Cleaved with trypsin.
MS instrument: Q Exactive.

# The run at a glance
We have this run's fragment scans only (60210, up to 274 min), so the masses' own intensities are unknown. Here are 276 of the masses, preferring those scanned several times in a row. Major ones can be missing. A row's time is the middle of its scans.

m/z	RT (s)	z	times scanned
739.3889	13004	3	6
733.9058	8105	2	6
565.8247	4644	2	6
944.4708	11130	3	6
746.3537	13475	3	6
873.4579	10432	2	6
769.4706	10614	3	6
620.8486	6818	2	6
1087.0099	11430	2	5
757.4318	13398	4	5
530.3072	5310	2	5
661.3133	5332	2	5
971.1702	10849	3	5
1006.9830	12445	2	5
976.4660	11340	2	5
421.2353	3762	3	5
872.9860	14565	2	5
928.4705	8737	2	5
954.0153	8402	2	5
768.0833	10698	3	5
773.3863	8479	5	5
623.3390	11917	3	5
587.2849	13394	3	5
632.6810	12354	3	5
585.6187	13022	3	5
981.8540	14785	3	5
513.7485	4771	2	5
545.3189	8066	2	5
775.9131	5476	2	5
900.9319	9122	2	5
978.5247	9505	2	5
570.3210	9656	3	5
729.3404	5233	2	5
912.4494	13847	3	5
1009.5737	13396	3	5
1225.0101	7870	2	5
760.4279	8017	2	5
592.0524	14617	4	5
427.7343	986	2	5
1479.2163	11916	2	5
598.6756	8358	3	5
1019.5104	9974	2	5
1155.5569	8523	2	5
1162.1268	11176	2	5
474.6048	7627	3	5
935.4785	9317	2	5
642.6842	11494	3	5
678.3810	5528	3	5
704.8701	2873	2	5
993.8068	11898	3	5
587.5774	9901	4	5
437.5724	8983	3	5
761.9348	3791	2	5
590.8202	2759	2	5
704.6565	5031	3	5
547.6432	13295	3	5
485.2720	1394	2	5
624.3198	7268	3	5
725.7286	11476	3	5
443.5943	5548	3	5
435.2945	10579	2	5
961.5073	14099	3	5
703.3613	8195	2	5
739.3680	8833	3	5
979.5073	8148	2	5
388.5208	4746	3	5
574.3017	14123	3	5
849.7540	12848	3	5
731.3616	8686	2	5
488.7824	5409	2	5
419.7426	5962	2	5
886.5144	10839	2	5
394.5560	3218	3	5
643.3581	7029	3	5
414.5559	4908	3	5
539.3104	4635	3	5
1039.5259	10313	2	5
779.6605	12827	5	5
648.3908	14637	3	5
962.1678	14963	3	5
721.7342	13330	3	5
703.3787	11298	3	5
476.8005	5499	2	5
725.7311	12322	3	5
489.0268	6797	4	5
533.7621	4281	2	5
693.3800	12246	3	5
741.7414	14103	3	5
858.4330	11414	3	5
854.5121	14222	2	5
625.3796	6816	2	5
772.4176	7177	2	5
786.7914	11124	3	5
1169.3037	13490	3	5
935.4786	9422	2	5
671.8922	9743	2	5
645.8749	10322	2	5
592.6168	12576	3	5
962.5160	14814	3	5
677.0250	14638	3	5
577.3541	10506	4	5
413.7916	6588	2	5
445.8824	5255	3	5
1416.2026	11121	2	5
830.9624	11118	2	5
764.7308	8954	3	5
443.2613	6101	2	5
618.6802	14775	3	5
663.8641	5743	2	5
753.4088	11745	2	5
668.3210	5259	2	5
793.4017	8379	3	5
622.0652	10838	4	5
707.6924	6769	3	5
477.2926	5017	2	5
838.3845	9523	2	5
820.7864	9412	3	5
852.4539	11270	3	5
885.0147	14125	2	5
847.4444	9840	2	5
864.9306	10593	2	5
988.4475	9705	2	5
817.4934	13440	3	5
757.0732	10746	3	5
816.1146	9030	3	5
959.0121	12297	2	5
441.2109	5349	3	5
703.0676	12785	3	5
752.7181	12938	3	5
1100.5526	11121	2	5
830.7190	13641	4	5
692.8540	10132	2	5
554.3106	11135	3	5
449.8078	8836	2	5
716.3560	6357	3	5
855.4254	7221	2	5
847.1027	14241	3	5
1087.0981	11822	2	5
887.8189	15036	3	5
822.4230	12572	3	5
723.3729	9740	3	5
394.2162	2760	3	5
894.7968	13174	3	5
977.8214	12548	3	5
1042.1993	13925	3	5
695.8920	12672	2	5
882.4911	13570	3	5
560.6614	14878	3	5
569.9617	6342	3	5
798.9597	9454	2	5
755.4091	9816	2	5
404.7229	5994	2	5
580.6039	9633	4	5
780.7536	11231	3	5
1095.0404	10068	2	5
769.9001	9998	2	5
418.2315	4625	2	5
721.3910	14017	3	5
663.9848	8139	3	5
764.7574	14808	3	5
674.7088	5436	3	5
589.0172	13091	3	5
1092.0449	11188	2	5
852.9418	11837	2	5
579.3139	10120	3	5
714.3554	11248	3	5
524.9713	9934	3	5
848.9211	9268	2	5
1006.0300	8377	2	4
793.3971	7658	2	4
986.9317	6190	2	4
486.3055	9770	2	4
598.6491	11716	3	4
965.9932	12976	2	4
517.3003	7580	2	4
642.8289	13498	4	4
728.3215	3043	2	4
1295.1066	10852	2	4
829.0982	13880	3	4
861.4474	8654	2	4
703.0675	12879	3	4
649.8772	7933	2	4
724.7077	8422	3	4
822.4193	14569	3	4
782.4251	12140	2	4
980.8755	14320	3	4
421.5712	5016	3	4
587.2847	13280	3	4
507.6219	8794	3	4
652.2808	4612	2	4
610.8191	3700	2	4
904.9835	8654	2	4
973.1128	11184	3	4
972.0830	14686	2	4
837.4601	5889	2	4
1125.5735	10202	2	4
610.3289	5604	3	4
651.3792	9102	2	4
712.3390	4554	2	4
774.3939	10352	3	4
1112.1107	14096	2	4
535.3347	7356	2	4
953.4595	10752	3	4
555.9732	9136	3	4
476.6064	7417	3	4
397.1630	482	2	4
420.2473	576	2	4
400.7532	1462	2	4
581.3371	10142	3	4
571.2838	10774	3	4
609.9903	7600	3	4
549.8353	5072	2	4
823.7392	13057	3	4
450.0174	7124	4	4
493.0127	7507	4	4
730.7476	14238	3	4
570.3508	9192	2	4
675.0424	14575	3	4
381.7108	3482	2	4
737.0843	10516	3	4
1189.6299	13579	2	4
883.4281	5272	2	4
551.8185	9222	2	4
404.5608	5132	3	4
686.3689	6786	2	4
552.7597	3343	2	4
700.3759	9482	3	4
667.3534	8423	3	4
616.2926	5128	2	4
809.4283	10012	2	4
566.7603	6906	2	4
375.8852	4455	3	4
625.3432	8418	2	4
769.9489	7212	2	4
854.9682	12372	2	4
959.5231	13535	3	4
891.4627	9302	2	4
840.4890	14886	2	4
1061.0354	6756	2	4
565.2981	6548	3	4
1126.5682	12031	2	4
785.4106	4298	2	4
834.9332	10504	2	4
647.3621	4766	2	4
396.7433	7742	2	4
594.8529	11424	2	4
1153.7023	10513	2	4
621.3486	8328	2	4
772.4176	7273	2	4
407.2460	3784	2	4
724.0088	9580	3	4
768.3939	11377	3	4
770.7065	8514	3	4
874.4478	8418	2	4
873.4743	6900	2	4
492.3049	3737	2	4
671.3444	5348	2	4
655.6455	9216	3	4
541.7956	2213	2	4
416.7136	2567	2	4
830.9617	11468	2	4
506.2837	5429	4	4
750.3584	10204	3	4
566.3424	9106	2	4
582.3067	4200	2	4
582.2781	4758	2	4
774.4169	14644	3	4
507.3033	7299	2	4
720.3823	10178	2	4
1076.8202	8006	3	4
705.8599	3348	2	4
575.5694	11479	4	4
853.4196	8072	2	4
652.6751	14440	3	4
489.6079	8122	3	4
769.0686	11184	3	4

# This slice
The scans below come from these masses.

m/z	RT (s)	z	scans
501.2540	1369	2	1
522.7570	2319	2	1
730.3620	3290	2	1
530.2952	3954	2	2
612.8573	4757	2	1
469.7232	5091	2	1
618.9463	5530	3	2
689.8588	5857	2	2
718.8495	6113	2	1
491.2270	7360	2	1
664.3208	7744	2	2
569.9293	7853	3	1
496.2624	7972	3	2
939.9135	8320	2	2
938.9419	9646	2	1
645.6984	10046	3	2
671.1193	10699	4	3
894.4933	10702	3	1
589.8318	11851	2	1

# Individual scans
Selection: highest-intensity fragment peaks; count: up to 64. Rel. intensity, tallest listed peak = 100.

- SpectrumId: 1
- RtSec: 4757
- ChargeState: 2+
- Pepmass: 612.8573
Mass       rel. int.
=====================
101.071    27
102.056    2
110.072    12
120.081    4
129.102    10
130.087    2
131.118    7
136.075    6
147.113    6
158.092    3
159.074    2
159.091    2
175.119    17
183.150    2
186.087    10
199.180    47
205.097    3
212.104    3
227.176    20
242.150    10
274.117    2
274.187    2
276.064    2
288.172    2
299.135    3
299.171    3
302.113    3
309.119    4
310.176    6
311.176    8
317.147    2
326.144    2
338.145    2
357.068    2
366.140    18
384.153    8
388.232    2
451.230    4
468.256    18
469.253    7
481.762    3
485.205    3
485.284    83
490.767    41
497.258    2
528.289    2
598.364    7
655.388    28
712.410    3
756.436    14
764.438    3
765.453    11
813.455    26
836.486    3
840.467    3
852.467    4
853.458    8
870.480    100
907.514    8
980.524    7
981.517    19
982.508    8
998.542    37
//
Rank 1: ILQGGTGIPNVR
Reliability: 0.99
Peaks accounted for: 101.071 (immonium Q); 158.092 (y1-NH3); 175.119 (y1); 186.087 (internal-QG); 199.180 (a2); 212.104 (internal-PN); 227.176 (b2); 242.150 (internal-LQ); 274.187 (y2); 299.171 (internal-LQG); 388.232 (y3); 468.256 (y4-NH3); 485.284 (y4); 490.767 (y10-H2O^2+); 598.364 (y5); 655.388 (y6); 756.436 (y7); 813.455 (y8); 852.467 (y9-H2O); 853.458 (y9-NH3); 870.480 (y9); 980.524 (y10-H2O); 981.517 (y10-NH3); 998.542 (y10)

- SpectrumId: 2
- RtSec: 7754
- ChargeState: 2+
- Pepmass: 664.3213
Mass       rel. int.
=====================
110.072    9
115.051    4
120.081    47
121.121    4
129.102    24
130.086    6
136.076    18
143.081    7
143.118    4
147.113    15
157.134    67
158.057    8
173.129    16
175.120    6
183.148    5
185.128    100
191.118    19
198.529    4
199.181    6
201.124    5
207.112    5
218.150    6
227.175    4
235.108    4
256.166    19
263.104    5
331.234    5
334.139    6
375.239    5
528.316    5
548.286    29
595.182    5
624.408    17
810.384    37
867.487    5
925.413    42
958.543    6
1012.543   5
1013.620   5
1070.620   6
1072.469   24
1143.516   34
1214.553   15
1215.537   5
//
Rank 1: IAAFDFDGC[Carbamidomethyl]LAK
Reliability: 0.99
Peaks accounted for: 120.081 (immonium F); 129.102 (y1-H2O); 130.086 (y1-NH3); 143.081 (internal-AA); 147.113 (y1); 157.134 (a2); 185.128 (b2); 201.124 (y2-NH3); 218.150 (y2); 235.108 (internal-FD-CO); 256.166 (b3); 263.104 (internal-FD); 331.234 (y3); 334.139 (internal-AFD); 548.286 (y5); 810.384 (y7); 925.413 (y8); 1072.469 (y9); 1143.516 (y10); 1214.553 (y11)

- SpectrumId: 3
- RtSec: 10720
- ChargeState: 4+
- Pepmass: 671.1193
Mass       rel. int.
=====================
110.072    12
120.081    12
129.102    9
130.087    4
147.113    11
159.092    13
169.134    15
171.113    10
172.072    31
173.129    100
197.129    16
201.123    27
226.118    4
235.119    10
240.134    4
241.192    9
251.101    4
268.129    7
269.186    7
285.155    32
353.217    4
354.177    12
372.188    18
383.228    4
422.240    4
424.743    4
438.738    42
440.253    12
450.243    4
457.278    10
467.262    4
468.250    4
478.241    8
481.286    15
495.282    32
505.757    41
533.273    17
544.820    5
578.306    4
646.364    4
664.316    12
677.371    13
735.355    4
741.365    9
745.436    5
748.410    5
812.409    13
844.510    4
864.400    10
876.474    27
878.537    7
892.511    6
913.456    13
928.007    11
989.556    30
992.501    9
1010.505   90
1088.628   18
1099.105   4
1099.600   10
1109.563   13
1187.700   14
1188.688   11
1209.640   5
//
Rank 1: SLNGLPVFPHVAQIVVPTAAHWAEK
Reliability: 0.90
Peaks accounted for: 110.072 (immonium H); 120.081 (immonium F); 129.102 (y1-H2O); 130.087 (y1-NH3); 147.113 (y1); 159.092 (immonium W); 169.134 (internal-PV-CO); 171.113 (internal-GL); 172.072 (internal-NG); 173.129 (a2); 197.129 (internal-PV); 201.123 (b2); 235.119 (internal-PH); 285.155 (internal-LNG); 354.177 (b4-H2O); 372.188 (b4); 457.278 (internal-LPVF); 467.262 (b5-H2O); 468.250 (b5-NH3); 478.241 (internal-PTAAH); 505.757 (y9^2+); 533.273 (y4); 578.306 (internal-PVFPH); 646.364 (internal-PHVAQI); 664.316 (internal-PTAAHW); 741.365 (y6); 812.409 (y7); 913.456 (y8); 992.501 (y9-H2O); 1010.505 (y9); 1099.105 (y20^2+); 1099.600 (y20^2+ isotope); 1109.563 (y10)

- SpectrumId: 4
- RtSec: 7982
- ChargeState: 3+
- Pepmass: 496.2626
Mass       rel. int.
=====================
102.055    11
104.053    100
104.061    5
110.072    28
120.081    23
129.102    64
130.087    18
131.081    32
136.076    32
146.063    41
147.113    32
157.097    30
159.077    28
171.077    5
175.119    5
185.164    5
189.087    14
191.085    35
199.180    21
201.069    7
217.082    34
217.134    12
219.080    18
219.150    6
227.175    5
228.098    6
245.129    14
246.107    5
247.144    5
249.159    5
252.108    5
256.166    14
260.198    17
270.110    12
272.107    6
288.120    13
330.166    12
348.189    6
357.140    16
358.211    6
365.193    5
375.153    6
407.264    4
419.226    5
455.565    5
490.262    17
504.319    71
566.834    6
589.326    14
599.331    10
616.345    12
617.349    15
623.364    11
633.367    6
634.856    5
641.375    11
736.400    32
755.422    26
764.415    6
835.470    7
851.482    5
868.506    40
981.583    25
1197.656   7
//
Rank 1: MSASELLNHPFIK
Reliability: 0.99
Peaks accounted for: 102.055 (immonium E); 104.053 (immonium M); 110.072 (immonium H); 120.081 (immonium F); 129.102 (y1-H2O); 130.087 (y1-NH3); 131.081 (internal-SA-CO); 147.113 (y1); 159.077 (internal-SA); 189.087 (internal-SE-CO); 191.085 (a2); 199.180 (internal-LL-CO); 201.069 (b2-H2O); 217.082 (internal-SE); 217.134 (internal-PF-CO); 219.080 (b2); 227.175 (internal-LL); 228.098 (internal-SAS-H2O); 245.129 (internal-PF); 246.107 (internal-SAS); 252.108 (internal-NH); 260.198 (y2); 270.110 (internal-ASE-H2O); 272.107 (b3-H2O); 288.120 (internal-ASE); 330.166 (internal-SEL); 358.211 (internal-PFI); 365.193 (internal-LNH); 375.153 (internal-SASE); 407.264 (y3); 490.262 (precursor-H2O^3+); 504.319 (y4); 599.331 (y10^2+); 634.856 (y11^2+); 641.375 (y5); 755.422 (y6); 851.482 (y7-NH3); 868.506 (y7); 981.583 (y8); 1197.656 (y10)

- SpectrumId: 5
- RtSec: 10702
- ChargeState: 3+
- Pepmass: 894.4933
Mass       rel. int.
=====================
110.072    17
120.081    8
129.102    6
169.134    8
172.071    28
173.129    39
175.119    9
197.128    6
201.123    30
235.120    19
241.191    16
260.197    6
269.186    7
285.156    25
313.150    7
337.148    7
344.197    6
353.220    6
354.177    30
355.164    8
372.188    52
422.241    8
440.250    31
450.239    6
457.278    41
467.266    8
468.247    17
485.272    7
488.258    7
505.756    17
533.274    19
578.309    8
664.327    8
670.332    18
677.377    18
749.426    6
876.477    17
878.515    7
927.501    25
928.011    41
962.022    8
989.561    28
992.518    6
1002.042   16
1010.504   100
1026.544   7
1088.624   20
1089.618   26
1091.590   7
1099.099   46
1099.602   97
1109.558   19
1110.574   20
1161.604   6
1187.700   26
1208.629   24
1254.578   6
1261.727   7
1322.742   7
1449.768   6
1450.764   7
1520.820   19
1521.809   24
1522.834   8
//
Same neutral mass as scan 3, in a different charge state and at about the same time. The peaks in common include that scan's b2, b4, y4, y9, y9^2+ and y20^2+.
Rank 1: SLNGLPVFPHVAQIVVPTAAHWAEK
Reliability: 0.90
Peaks accounted for: 110.072 (immonium H); 120.081 (immonium F); 129.102 (y1-H2O); 169.134 (internal-PV-CO); 172.071 (internal-NG); 173.129 (a2); 197.128 (internal-PV); 201.123 (b2); 235.120 (internal-PH); 285.156 (internal-LNG); 344.197 (internal-PVF); 354.177 (b4-H2O); 355.164 (b4-NH3); 372.188 (b4); 457.278 (a5); 467.266 (b5-H2O); 468.247 (b5-NH3); 485.272 (b5); 505.756 (y9^2+); 533.274 (y4); 578.309 (internal-PVFPH); 670.332 (y5); 677.377 (internal-PVFPHV); 927.501 (y17^2+); 928.011 (y17^2+ isotope); 992.518 (y18-NH3^2+); 1010.504 (y9); 1099.099 (y20^2+); 1099.602 (y20^2+ isotope); 1208.629 (y11); 1449.768 (y13); 1450.764 (y13 isotope); 1520.820 (y14)

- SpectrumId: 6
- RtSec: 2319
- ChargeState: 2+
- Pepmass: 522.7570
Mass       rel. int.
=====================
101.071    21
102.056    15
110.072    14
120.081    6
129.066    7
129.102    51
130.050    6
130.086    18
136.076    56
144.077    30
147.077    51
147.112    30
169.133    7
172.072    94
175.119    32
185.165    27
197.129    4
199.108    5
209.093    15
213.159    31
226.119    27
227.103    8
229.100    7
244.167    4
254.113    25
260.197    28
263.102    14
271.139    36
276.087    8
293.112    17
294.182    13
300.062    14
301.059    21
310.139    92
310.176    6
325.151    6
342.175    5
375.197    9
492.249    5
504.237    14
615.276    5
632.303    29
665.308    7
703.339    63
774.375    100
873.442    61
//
Rank 1: [Carbamyl]-QVAAQEAER
Reliability: 0.80
Peaks accounted for: 101.071 (immonium Q); 102.056 (immonium E); 144.077 (a1); 172.072 (b1); 175.119 (y1); 254.113 (b2-NH3); 271.139 (b2); 325.151 (b3-NH3); 342.175 (b3); 375.197 (y3); 504.237 (y4); 615.276 (y5-NH3); 632.303 (y5); 703.339 (y6); 774.375 (y7); 873.442 (y8)

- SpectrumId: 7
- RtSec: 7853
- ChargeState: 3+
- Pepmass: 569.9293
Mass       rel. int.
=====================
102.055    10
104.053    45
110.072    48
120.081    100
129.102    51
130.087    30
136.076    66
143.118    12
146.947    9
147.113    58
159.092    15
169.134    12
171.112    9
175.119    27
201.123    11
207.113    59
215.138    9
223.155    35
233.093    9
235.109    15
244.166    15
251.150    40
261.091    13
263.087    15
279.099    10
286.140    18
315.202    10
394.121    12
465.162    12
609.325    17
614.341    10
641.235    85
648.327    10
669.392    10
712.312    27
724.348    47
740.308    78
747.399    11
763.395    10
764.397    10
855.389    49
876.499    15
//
Rank 1: HIC[Carbamidomethyl]DDVLMDYDALK
Reliability: 0.99
Peaks accounted for: 104.053 (immonium M); 110.072 (immonium H); 129.102 (y1-H2O); 130.087 (y1-NH3); 136.076 (immonium Y); 147.113 (y1); 223.155 (a2); 251.150 (b2); 279.099 (internal-DY); 465.162 (internal-DYDA); 609.325 (y5); 641.235 (b5); 712.312 (a6); 724.348 (y6); 740.308 (b6); 855.389 (y7)

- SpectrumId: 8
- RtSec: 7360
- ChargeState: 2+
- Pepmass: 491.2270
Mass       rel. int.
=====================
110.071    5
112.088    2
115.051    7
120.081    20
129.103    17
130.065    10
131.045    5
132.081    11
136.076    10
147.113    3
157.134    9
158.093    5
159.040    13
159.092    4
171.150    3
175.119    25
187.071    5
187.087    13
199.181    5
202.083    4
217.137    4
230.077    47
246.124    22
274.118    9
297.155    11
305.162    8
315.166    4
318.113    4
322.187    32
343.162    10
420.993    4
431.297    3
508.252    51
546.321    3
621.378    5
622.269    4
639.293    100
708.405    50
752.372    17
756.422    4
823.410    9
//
Rank 1: [Carbamyl]-DAIMGEFR
Reliability: 0.90
Peaks accounted for: 112.088 (immonium R-NH3); 120.081 (immonium F); 131.045 (a1); 158.093 (y1-NH3); 159.040 (b1); 175.119 (y1); 187.071 (internal-GE); 202.083 (a2); 230.077 (b2); 305.162 (y2-NH3); 315.166 (a3); 318.113 (internal-MGE); 322.187 (y2); 343.162 (b3); 508.252 (y4); 622.269 (y5-NH3); 639.293 (y5); 752.372 (y6); 823.410 (y7)

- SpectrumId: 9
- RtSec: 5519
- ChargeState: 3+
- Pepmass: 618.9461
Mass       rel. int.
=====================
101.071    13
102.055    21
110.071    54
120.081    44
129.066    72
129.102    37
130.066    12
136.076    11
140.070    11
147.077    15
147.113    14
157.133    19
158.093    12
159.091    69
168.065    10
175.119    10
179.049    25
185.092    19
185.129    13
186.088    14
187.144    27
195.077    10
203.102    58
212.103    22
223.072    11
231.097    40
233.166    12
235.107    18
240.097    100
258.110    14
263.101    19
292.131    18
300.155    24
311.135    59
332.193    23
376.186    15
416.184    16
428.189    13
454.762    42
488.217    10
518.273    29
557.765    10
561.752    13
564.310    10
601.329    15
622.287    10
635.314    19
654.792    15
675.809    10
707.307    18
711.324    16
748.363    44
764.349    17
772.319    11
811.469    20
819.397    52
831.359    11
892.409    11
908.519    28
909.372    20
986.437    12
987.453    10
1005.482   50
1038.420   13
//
Rank 1: EQALDFIEHDQTHNAS
Reliability: 0.90
Peaks accounted for: 101.071 (immonium Q); 102.055 (a1); 110.071 (immonium H); 120.081 (immonium F); 240.097 (b2-H2O); 258.110 (b2); 300.155 (internal-ALD); 311.135 (b3-H2O); 376.186 (internal-LDF); 428.189 (y4); 654.792 (b11-H2O^2+); 707.307 (y12^2+); 772.319 (y7); 831.359 (b14-NH3^2+); 909.372 (y8); 1038.420 (y9)
Looks chimeric with: TEWATEWGGAK [z=2] - 147.113 (y1); 231.097 (b2); 332.193 (y4); 488.217 (b4); 518.273 (y5); 748.363 (y7); 819.397 (y8); 1005.482 (y9)

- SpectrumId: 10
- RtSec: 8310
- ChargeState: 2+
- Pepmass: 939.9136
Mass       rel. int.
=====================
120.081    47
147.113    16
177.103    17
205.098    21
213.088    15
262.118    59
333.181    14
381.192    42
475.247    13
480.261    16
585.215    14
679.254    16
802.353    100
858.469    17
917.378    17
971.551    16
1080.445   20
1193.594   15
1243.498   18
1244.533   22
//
Rank 1: GFGFVQYYDPDDAADAK
Reliability: 0.99
Peaks accounted for: 120.081 (immonium F); 147.113 (y1); 177.103 (a2); 205.098 (b2); 213.088 (internal-DP); 262.118 (b3); 333.181 (y3); 475.247 (y5); 585.215 (internal-PDDAAD); 802.353 (y8); 917.378 (y9); 1080.445 (y10); 1243.498 (y11)

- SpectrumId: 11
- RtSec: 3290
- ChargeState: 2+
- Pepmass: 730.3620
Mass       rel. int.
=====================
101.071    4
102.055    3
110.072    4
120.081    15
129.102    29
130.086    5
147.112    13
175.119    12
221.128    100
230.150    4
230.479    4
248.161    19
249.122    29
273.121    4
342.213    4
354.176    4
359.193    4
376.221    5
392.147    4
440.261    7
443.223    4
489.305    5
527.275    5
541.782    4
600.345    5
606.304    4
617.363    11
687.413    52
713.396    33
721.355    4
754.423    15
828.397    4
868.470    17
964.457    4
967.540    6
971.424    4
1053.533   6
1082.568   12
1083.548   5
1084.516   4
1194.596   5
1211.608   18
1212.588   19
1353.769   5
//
Rank 1: TFEDVNHQLQTK
Reliability: 0.99
Peaks accounted for: 101.071 (immonium Q); 102.055 (immonium E); 110.072 (immonium H); 120.081 (immonium F); 129.102 (y1-H2O); 130.086 (y1-NH3); 147.112 (y1); 221.128 (a2); 230.150 (y2-H2O); 248.161 (y2); 249.122 (b2); 359.193 (y3-NH3); 376.221 (y3); 392.147 (internal-FED); 489.305 (y4); 541.782 (y9^2+); 600.345 (y5-NH3); 606.304 (y10^2+); 617.363 (y5); 721.355 (precursor-H2O^2+); 754.423 (y6); 868.470 (y7); 967.540 (y8); 971.424 (b8); 1082.568 (y9); 1084.516 (b9); 1194.596 (y10-NH3); 1211.608 (y10); 1212.588 (b10)

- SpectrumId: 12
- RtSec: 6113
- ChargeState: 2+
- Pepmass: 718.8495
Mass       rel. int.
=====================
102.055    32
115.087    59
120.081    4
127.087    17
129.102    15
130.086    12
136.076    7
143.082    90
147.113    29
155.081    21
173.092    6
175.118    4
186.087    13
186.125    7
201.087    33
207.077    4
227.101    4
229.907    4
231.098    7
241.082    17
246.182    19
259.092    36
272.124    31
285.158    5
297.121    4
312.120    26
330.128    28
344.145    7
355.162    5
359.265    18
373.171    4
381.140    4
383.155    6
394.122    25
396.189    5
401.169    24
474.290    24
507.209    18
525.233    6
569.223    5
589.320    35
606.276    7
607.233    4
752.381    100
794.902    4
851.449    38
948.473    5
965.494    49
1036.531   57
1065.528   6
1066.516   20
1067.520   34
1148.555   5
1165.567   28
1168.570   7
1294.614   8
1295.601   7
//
Rank 1: AAEEANVYDDLVK
Reliability: 0.99
Peaks accounted for: 102.055 (immonium E); 115.087 (a2); 129.102 (y1-H2O); 130.086 (y1-NH3); 136.076 (immonium Y); 143.082 (b2); 147.113 (y1); 173.092 (internal-AE-CO); 186.087 (internal-AN); 201.087 (internal-AE); 231.098 (internal-EE-CO); 241.082 (internal-EE-H2O); 246.182 (y2); 259.092 (internal-EE); 272.124 (b3); 285.158 (internal-ANV); 312.120 (internal-AEE-H2O); 330.128 (internal-AEE); 344.145 (internal-DDL); 359.265 (y3); 373.171 (a4); 383.155 (b4-H2O); 394.122 (internal-YDD); 401.169 (b4); 474.290 (y4); 507.209 (internal-YDDL); 569.223 (b6-NH3); 589.320 (y5); 752.381 (y6); 851.449 (y7); 948.473 (y8-NH3); 965.494 (y8); 1036.531 (y9); 1148.555 (y10-NH3); 1165.567 (y10); 1294.614 (y11)

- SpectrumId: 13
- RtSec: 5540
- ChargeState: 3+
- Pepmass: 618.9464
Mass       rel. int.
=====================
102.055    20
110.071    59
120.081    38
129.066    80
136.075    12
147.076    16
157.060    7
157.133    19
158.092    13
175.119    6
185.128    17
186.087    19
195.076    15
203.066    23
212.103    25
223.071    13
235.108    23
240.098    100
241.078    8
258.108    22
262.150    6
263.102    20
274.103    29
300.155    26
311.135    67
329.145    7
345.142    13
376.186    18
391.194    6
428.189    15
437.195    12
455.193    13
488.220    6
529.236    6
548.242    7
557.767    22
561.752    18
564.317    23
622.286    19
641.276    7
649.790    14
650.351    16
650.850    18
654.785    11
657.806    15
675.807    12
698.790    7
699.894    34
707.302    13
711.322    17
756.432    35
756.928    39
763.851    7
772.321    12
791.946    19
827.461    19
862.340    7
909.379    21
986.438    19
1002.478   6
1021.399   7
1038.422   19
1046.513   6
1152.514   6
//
The same precursor as scan 9 and at about the same time. Recurring here: that scan's b2, y4, y7, y8, y9 and y12^2+.
Rank 1: EQALDFIEHDQTHNAS
Reliability: 0.99
Peaks accounted for: 102.055 (a1); 110.071 (immonium H); 120.081 (immonium F); 157.133 (internal-AL-CO); 158.092 (internal-NA-CO); 185.128 (internal-AL); 186.087 (internal-NA); 235.108 (internal-DF-CO); 240.098 (b2-H2O); 258.108 (b2); 263.102 (internal-DF); 274.103 (y3-NH3); 300.155 (internal-ALD); 311.135 (b3-H2O); 329.145 (b3); 345.142 (internal-DQT); 376.186 (internal-LDF); 428.189 (y4); 455.193 (y8^2+); 529.236 (y5); 641.276 (y11-NH3^2+); 649.790 (y11^2+); 698.790 (y12-NH3^2+); 707.302 (y12^2+); 763.851 (y13^2+); 772.321 (y7); 909.379 (y8); 1021.399 (y9-NH3); 1038.422 (y9)

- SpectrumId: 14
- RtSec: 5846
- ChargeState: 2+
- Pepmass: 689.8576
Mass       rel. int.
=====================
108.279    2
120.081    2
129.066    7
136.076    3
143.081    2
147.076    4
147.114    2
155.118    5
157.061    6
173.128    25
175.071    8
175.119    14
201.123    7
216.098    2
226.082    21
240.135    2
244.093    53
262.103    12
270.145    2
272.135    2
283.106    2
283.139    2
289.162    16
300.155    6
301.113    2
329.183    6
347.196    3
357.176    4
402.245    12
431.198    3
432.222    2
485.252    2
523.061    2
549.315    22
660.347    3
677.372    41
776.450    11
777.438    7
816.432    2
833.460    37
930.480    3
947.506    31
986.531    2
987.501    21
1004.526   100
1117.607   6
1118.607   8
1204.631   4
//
Rank 1: SSSIGNGVQFLNR
Reliability: 0.99
Peaks accounted for: 120.081 (immonium F); 147.076 (a2); 157.061 (b2-H2O); 173.128 (internal-SI-CO); 175.071 (b2); 175.119 (y1); 201.123 (internal-SI); 244.093 (b3-H2O); 262.103 (b3); 272.135 (y2-NH3); 289.162 (y2); 357.176 (b4-H2O); 402.245 (y3); 432.222 (internal-GVQF); 549.315 (y4); 660.347 (y5-NH3); 677.372 (y5); 816.432 (y7-NH3); 833.460 (y7); 930.480 (y8-NH3); 947.506 (y8); 987.501 (y9-NH3); 1004.526 (y9); 1117.607 (y10); 1118.607 (y10 isotope); 1204.631 (y11)

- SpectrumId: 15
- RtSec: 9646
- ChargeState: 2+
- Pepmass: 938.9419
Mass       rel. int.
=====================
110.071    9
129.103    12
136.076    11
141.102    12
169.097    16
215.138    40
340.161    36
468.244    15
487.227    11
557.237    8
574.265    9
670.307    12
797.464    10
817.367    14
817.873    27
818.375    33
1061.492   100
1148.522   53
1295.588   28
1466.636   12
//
Rank 1: ELPAGNFSPFFSDSYAK
Reliability: 0.99
Peaks accounted for: 129.103 (y1-H2O); 136.076 (immonium Y); 141.102 (internal-PA-CO); 169.097 (internal-PA); 215.138 (a2); 340.161 (internal-PAGN); 468.244 (b5); 487.227 (internal-PAGNF); 670.307 (y6); 817.367 (y7); 817.873 (y15^2+); 818.375 (y15^2+ isotope); 1061.492 (y9); 1148.522 (y10); 1295.588 (y11); 1466.636 (y13)

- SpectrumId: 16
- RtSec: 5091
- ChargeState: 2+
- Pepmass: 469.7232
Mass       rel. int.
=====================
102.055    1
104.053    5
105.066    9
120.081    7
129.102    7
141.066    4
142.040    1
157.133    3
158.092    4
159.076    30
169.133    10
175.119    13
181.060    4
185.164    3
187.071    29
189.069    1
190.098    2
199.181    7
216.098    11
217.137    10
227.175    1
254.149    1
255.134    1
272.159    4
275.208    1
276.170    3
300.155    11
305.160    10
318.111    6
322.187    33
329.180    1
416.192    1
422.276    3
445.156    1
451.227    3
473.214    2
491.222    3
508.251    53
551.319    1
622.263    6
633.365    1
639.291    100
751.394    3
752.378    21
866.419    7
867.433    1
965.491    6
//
Relative to scan 8, the neutral mass is about 43.01 Da lighter. Shared peaks include that scan's y1, y2, y4, y5 and y6. Shifted by that mass: scan 8's b2 to 187.071, b3 to 300.155.
Rank 1: DAIMGEFR
Reliability: 0.99
Peaks accounted for: 102.055 (immonium E); 104.053 (immonium M); 120.081 (immonium F); 158.092 (y1-NH3); 159.076 (a2); 175.119 (y1); 187.071 (b2); 189.069 (internal-MG); 272.159 (a3); 300.155 (b3); 305.160 (y2-NH3); 318.111 (internal-MGE); 322.187 (y2); 451.227 (y3); 491.222 (y4-NH3); 508.251 (y4); 622.263 (y5-NH3); 639.291 (y5); 752.378 (y6)

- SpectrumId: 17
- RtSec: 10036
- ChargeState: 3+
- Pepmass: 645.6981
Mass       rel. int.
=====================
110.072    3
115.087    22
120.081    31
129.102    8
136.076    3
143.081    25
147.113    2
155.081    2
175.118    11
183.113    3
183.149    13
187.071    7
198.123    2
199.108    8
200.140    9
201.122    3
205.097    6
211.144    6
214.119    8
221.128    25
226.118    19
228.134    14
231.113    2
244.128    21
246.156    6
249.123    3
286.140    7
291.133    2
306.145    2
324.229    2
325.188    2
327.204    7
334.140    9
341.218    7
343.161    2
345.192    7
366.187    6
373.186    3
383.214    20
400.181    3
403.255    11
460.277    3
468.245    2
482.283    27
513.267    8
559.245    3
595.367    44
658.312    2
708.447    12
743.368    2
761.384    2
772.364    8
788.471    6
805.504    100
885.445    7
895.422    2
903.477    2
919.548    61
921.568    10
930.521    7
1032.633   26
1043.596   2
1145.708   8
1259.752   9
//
Rank 1: AATFGEVNLLNPILVHAR
Reliability: 0.99
Peaks accounted for: 110.072 (immonium H); 115.087 (a2); 120.081 (immonium F); 143.081 (b2); 175.118 (y1); 183.149 (internal-PI-CO); 187.071 (internal-GE); 200.140 (internal-NL-CO); 205.097 (internal-FG); 211.144 (internal-PI); 214.119 (internal-VN); 221.128 (internal-TF-CO); 226.118 (b3-H2O); 228.134 (internal-NL); 231.113 (internal-TF-H2O); 244.128 (b3); 246.156 (y2); 249.123 (internal-TF); 286.140 (internal-GEV); 306.145 (internal-TFG); 324.229 (internal-PIL); 325.188 (internal-LNP); 327.204 (internal-VNL); 334.140 (internal-FGE); 341.218 (internal-NLL); 343.161 (internal-EVN); 366.187 (y3-NH3); 373.186 (b4-H2O); 383.214 (y3); 400.181 (internal-GEVN); 403.255 (y7^2+); 460.277 (y8^2+); 482.283 (y4); 559.245 (b6-H2O); 595.367 (y5); 658.312 (b7-H2O); 708.447 (y6); 772.364 (b8-H2O); 788.471 (y7-NH3); 805.504 (y7); 885.445 (b9-H2O); 919.548 (y8); 1032.633 (y9); 1145.708 (y10); 1259.752 (y11)

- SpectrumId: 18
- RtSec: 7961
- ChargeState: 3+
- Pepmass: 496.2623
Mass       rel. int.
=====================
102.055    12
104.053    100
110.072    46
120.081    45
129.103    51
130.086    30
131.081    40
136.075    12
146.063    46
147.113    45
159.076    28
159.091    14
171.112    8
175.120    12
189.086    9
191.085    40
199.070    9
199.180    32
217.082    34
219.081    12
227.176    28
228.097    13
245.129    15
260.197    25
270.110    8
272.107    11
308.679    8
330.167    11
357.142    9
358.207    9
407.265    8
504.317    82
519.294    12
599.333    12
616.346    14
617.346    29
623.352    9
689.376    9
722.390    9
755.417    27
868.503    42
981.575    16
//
The same precursor as scan 4 and at about the same time. Shared peaks include scan 4's b2, y1, y2, y3, y4, y6, y7 and y10^2+.
Rank 1: MSASELLNHPFIK
Reliability: 0.99
Peaks accounted for: 102.055 (immonium E); 104.053 (immonium M); 110.072 (immonium H); 120.081 (immonium F); 129.103 (y1-H2O); 130.086 (y1-NH3); 131.081 (internal-SA-CO); 147.113 (y1); 159.076 (internal-SA); 189.086 (internal-SE-CO); 191.085 (a2); 199.070 (internal-SE-H2O); 199.180 (internal-LL-CO); 217.082 (internal-SE); 219.081 (b2); 227.176 (internal-LL); 245.129 (internal-PF); 260.197 (y2); 272.107 (b3-H2O); 330.167 (internal-SEL); 407.265 (y3); 504.317 (y4); 599.333 (y10^2+); 755.417 (y6); 868.503 (y7)

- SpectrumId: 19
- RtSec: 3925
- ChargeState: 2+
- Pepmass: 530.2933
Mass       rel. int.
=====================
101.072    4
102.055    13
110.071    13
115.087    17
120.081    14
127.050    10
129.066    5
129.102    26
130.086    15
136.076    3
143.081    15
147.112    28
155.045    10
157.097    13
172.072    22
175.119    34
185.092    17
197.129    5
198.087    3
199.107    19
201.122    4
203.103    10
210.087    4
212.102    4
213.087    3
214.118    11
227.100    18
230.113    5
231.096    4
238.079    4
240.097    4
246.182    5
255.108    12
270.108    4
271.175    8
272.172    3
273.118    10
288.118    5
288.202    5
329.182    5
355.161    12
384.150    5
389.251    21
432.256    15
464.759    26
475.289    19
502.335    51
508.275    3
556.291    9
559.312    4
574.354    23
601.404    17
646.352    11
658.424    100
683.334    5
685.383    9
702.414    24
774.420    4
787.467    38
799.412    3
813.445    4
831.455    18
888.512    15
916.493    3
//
Rank 1: GNTEGVITLR
Reliability: 0.99
Peaks accounted for: 102.055 (immonium E); 129.102 (internal-GV-CO); 155.045 (b2-NH3); 157.097 (internal-GV); 172.072 (b2); 175.119 (y1); 203.103 (internal-TE-CO); 213.087 (internal-TE-H2O); 231.096 (internal-TE); 255.108 (b3-H2O); 270.108 (internal-TEG-H2O); 271.175 (y2-NH3); 273.118 (b3); 288.118 (internal-TEG); 288.202 (y2); 384.150 (b4-H2O); 389.251 (y3); 502.335 (y4); 601.404 (y5); 658.424 (y6); 787.467 (y7); 888.512 (y8)

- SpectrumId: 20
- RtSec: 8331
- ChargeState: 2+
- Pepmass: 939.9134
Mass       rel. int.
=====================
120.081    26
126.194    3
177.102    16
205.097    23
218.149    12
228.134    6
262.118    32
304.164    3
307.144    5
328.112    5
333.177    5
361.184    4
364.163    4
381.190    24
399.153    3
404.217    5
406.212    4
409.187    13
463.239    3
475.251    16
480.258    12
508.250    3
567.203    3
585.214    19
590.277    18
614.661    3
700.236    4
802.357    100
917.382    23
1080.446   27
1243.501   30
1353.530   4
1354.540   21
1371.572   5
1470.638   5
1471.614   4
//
The same precursor as scan 10 and at about the same time. Recurring here: scan 10's b2, b3, y3, y5, y8, y9, y10 and y11.
Rank 1: GFGFVQYYDPDDAADAK
Reliability: 0.99
Peaks accounted for: 120.081 (immonium F); 177.102 (a2); 205.097 (b2); 218.149 (y2); 228.134 (internal-VQ); 262.118 (b3); 304.164 (internal-GFV); 328.112 (internal-DPD); 333.177 (y3); 381.190 (a4); 399.153 (internal-PDDA); 404.217 (y4); 409.187 (b4); 475.251 (y5); 480.258 (a5); 508.250 (b5); 585.214 (internal-PDDAAD); 590.277 (y6); 802.357 (y8); 917.382 (y9); 1080.446 (y10); 1243.501 (y11); 1354.540 (y12-NH3); 1371.572 (y12); 1470.638 (y13)

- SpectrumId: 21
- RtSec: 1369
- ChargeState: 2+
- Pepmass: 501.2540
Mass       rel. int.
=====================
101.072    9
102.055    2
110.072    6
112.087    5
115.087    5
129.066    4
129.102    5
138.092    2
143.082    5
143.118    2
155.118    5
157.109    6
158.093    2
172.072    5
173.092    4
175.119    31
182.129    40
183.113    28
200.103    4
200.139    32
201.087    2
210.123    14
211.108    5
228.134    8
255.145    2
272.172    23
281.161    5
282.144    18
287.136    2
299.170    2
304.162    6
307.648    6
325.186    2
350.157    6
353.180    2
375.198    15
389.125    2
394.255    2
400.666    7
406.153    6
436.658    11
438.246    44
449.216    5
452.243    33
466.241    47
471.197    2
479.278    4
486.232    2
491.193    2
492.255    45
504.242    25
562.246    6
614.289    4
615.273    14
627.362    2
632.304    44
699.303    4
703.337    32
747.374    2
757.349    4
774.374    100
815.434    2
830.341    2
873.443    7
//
Rank 1: QVAAQEAER
Reliability: 0.99
Peaks accounted for: 101.072 (a1); 102.055 (immonium E); 112.087 (immonium R-NH3); 115.087 (internal-AA-CO); 143.082 (internal-AA); 157.109 (y1-H2O); 158.093 (y1-NH3); 173.092 (internal-EA-CO); 175.119 (y1); 200.103 (internal-AQ); 200.139 (a2); 201.087 (internal-EA); 210.123 (b2-H2O); 211.108 (b2-NH3); 228.134 (b2); 281.161 (b3-H2O); 282.144 (b3-NH3); 287.136 (y2-NH3); 299.170 (b3); 304.162 (y2); 307.648 (y5-H2O^2+); 353.180 (b4-NH3); 375.198 (y3); 486.232 (y4-H2O); 504.242 (y4); 614.289 (y5-H2O); 615.273 (y5-NH3); 632.304 (y5); 703.337 (y6); 757.349 (y7-NH3); 774.374 (y7); 873.443 (y8)

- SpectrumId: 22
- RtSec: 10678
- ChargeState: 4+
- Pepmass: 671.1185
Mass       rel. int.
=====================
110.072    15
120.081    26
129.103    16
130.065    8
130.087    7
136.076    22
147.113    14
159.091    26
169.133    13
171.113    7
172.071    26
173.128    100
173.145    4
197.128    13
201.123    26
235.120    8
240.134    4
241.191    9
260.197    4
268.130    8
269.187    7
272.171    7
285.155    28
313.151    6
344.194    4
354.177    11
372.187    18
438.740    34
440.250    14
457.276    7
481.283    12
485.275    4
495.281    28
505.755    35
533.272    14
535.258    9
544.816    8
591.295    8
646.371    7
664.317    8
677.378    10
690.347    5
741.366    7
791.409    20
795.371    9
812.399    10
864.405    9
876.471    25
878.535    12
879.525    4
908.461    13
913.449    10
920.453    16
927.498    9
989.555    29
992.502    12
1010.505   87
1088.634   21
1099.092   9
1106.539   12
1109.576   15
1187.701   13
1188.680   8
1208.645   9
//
The same precursor as scan 3. Shared peaks include that scan's y4, y6, y7, y8, y9, y9^2+, y10 and y20^2+.
Rank 1: SLNGLPVFPHVAQIVVPTAAHWAEK
Reliability: 0.99
Peaks accounted for: 110.072 (immonium H); 120.081 (immonium F); 129.103 (y1-H2O); 130.087 (y1-NH3); 147.113 (y1); 159.091 (immonium W); 169.133 (internal-PV-CO); 171.113 (internal-GL); 172.071 (internal-NG); 173.128 (a2); 197.128 (internal-PV); 201.123 (b2); 235.120 (internal-PH); 285.155 (internal-LNG); 344.194 (a4); 354.177 (b4-H2O); 372.187 (b4); 457.276 (a5); 485.275 (b5); 505.755 (y9^2+); 533.272 (y4); 646.371 (internal-PHVAQI); 664.317 (internal-PTAAHW); 677.378 (internal-PVFPHV); 741.366 (y6); 795.371 (y7-NH3); 812.399 (y7); 913.449 (y8); 927.498 (y17^2+); 992.502 (y9-H2O); 1010.505 (y9); 1099.092 (y20^2+); 1109.576 (y10); 1208.645 (y11)

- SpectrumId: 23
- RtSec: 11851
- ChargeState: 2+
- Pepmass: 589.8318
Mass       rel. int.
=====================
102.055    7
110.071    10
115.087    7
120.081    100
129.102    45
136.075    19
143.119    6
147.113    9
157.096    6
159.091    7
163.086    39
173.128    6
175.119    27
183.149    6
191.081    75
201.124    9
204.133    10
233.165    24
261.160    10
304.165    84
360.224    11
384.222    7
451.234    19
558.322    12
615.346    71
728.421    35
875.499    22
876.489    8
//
Rank 1: LFGPSIIFER
Reliability: 0.30
Peaks accounted for: 102.055 (immonium E); 120.081 (immonium F); 173.128 (internal-SI-CO); 175.119 (y1); 201.124 (internal-SI); 233.165 (a2); 261.160 (b2); 304.165 (y2); 451.234 (y3); 615.346 (b6); 728.421 (b7); 875.499 (b8)

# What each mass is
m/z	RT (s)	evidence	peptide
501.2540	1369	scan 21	QVAAQEAER
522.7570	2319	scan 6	[Carbamyl]-QVAAQEAER (uncertain)
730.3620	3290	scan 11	TFEDVNHQLQTK
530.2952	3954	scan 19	GNTEGVITLR
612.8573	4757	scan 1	ILQGGTGIPNVR
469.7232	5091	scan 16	DAIMGEFR
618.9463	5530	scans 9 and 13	EQALDFIEHDQTHNAS
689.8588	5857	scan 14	SSSIGNGVQFLNR
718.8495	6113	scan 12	AAEEANVYDDLVK
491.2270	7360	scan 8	[Carbamyl]-DAIMGEFR
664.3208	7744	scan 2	IAAFDFDGC[Carbamidomethyl]LAK
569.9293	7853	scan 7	HIC[Carbamidomethyl]DDVLMDYDALK
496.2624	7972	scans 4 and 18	MSASELLNHPFIK
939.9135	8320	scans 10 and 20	GFGFVQYYDPDDAADAK
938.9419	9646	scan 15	ELPAGNFSPFFSDSYAK
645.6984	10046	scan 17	AATFGEVNLLNPILVHAR
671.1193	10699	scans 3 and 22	SLNGLPVFPHVAQIVVPTAAHWAEK
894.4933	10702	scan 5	SLNGLPVFPHVAQIVVPTAAHWAEK
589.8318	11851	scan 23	LFGPSIIFER (only a guess)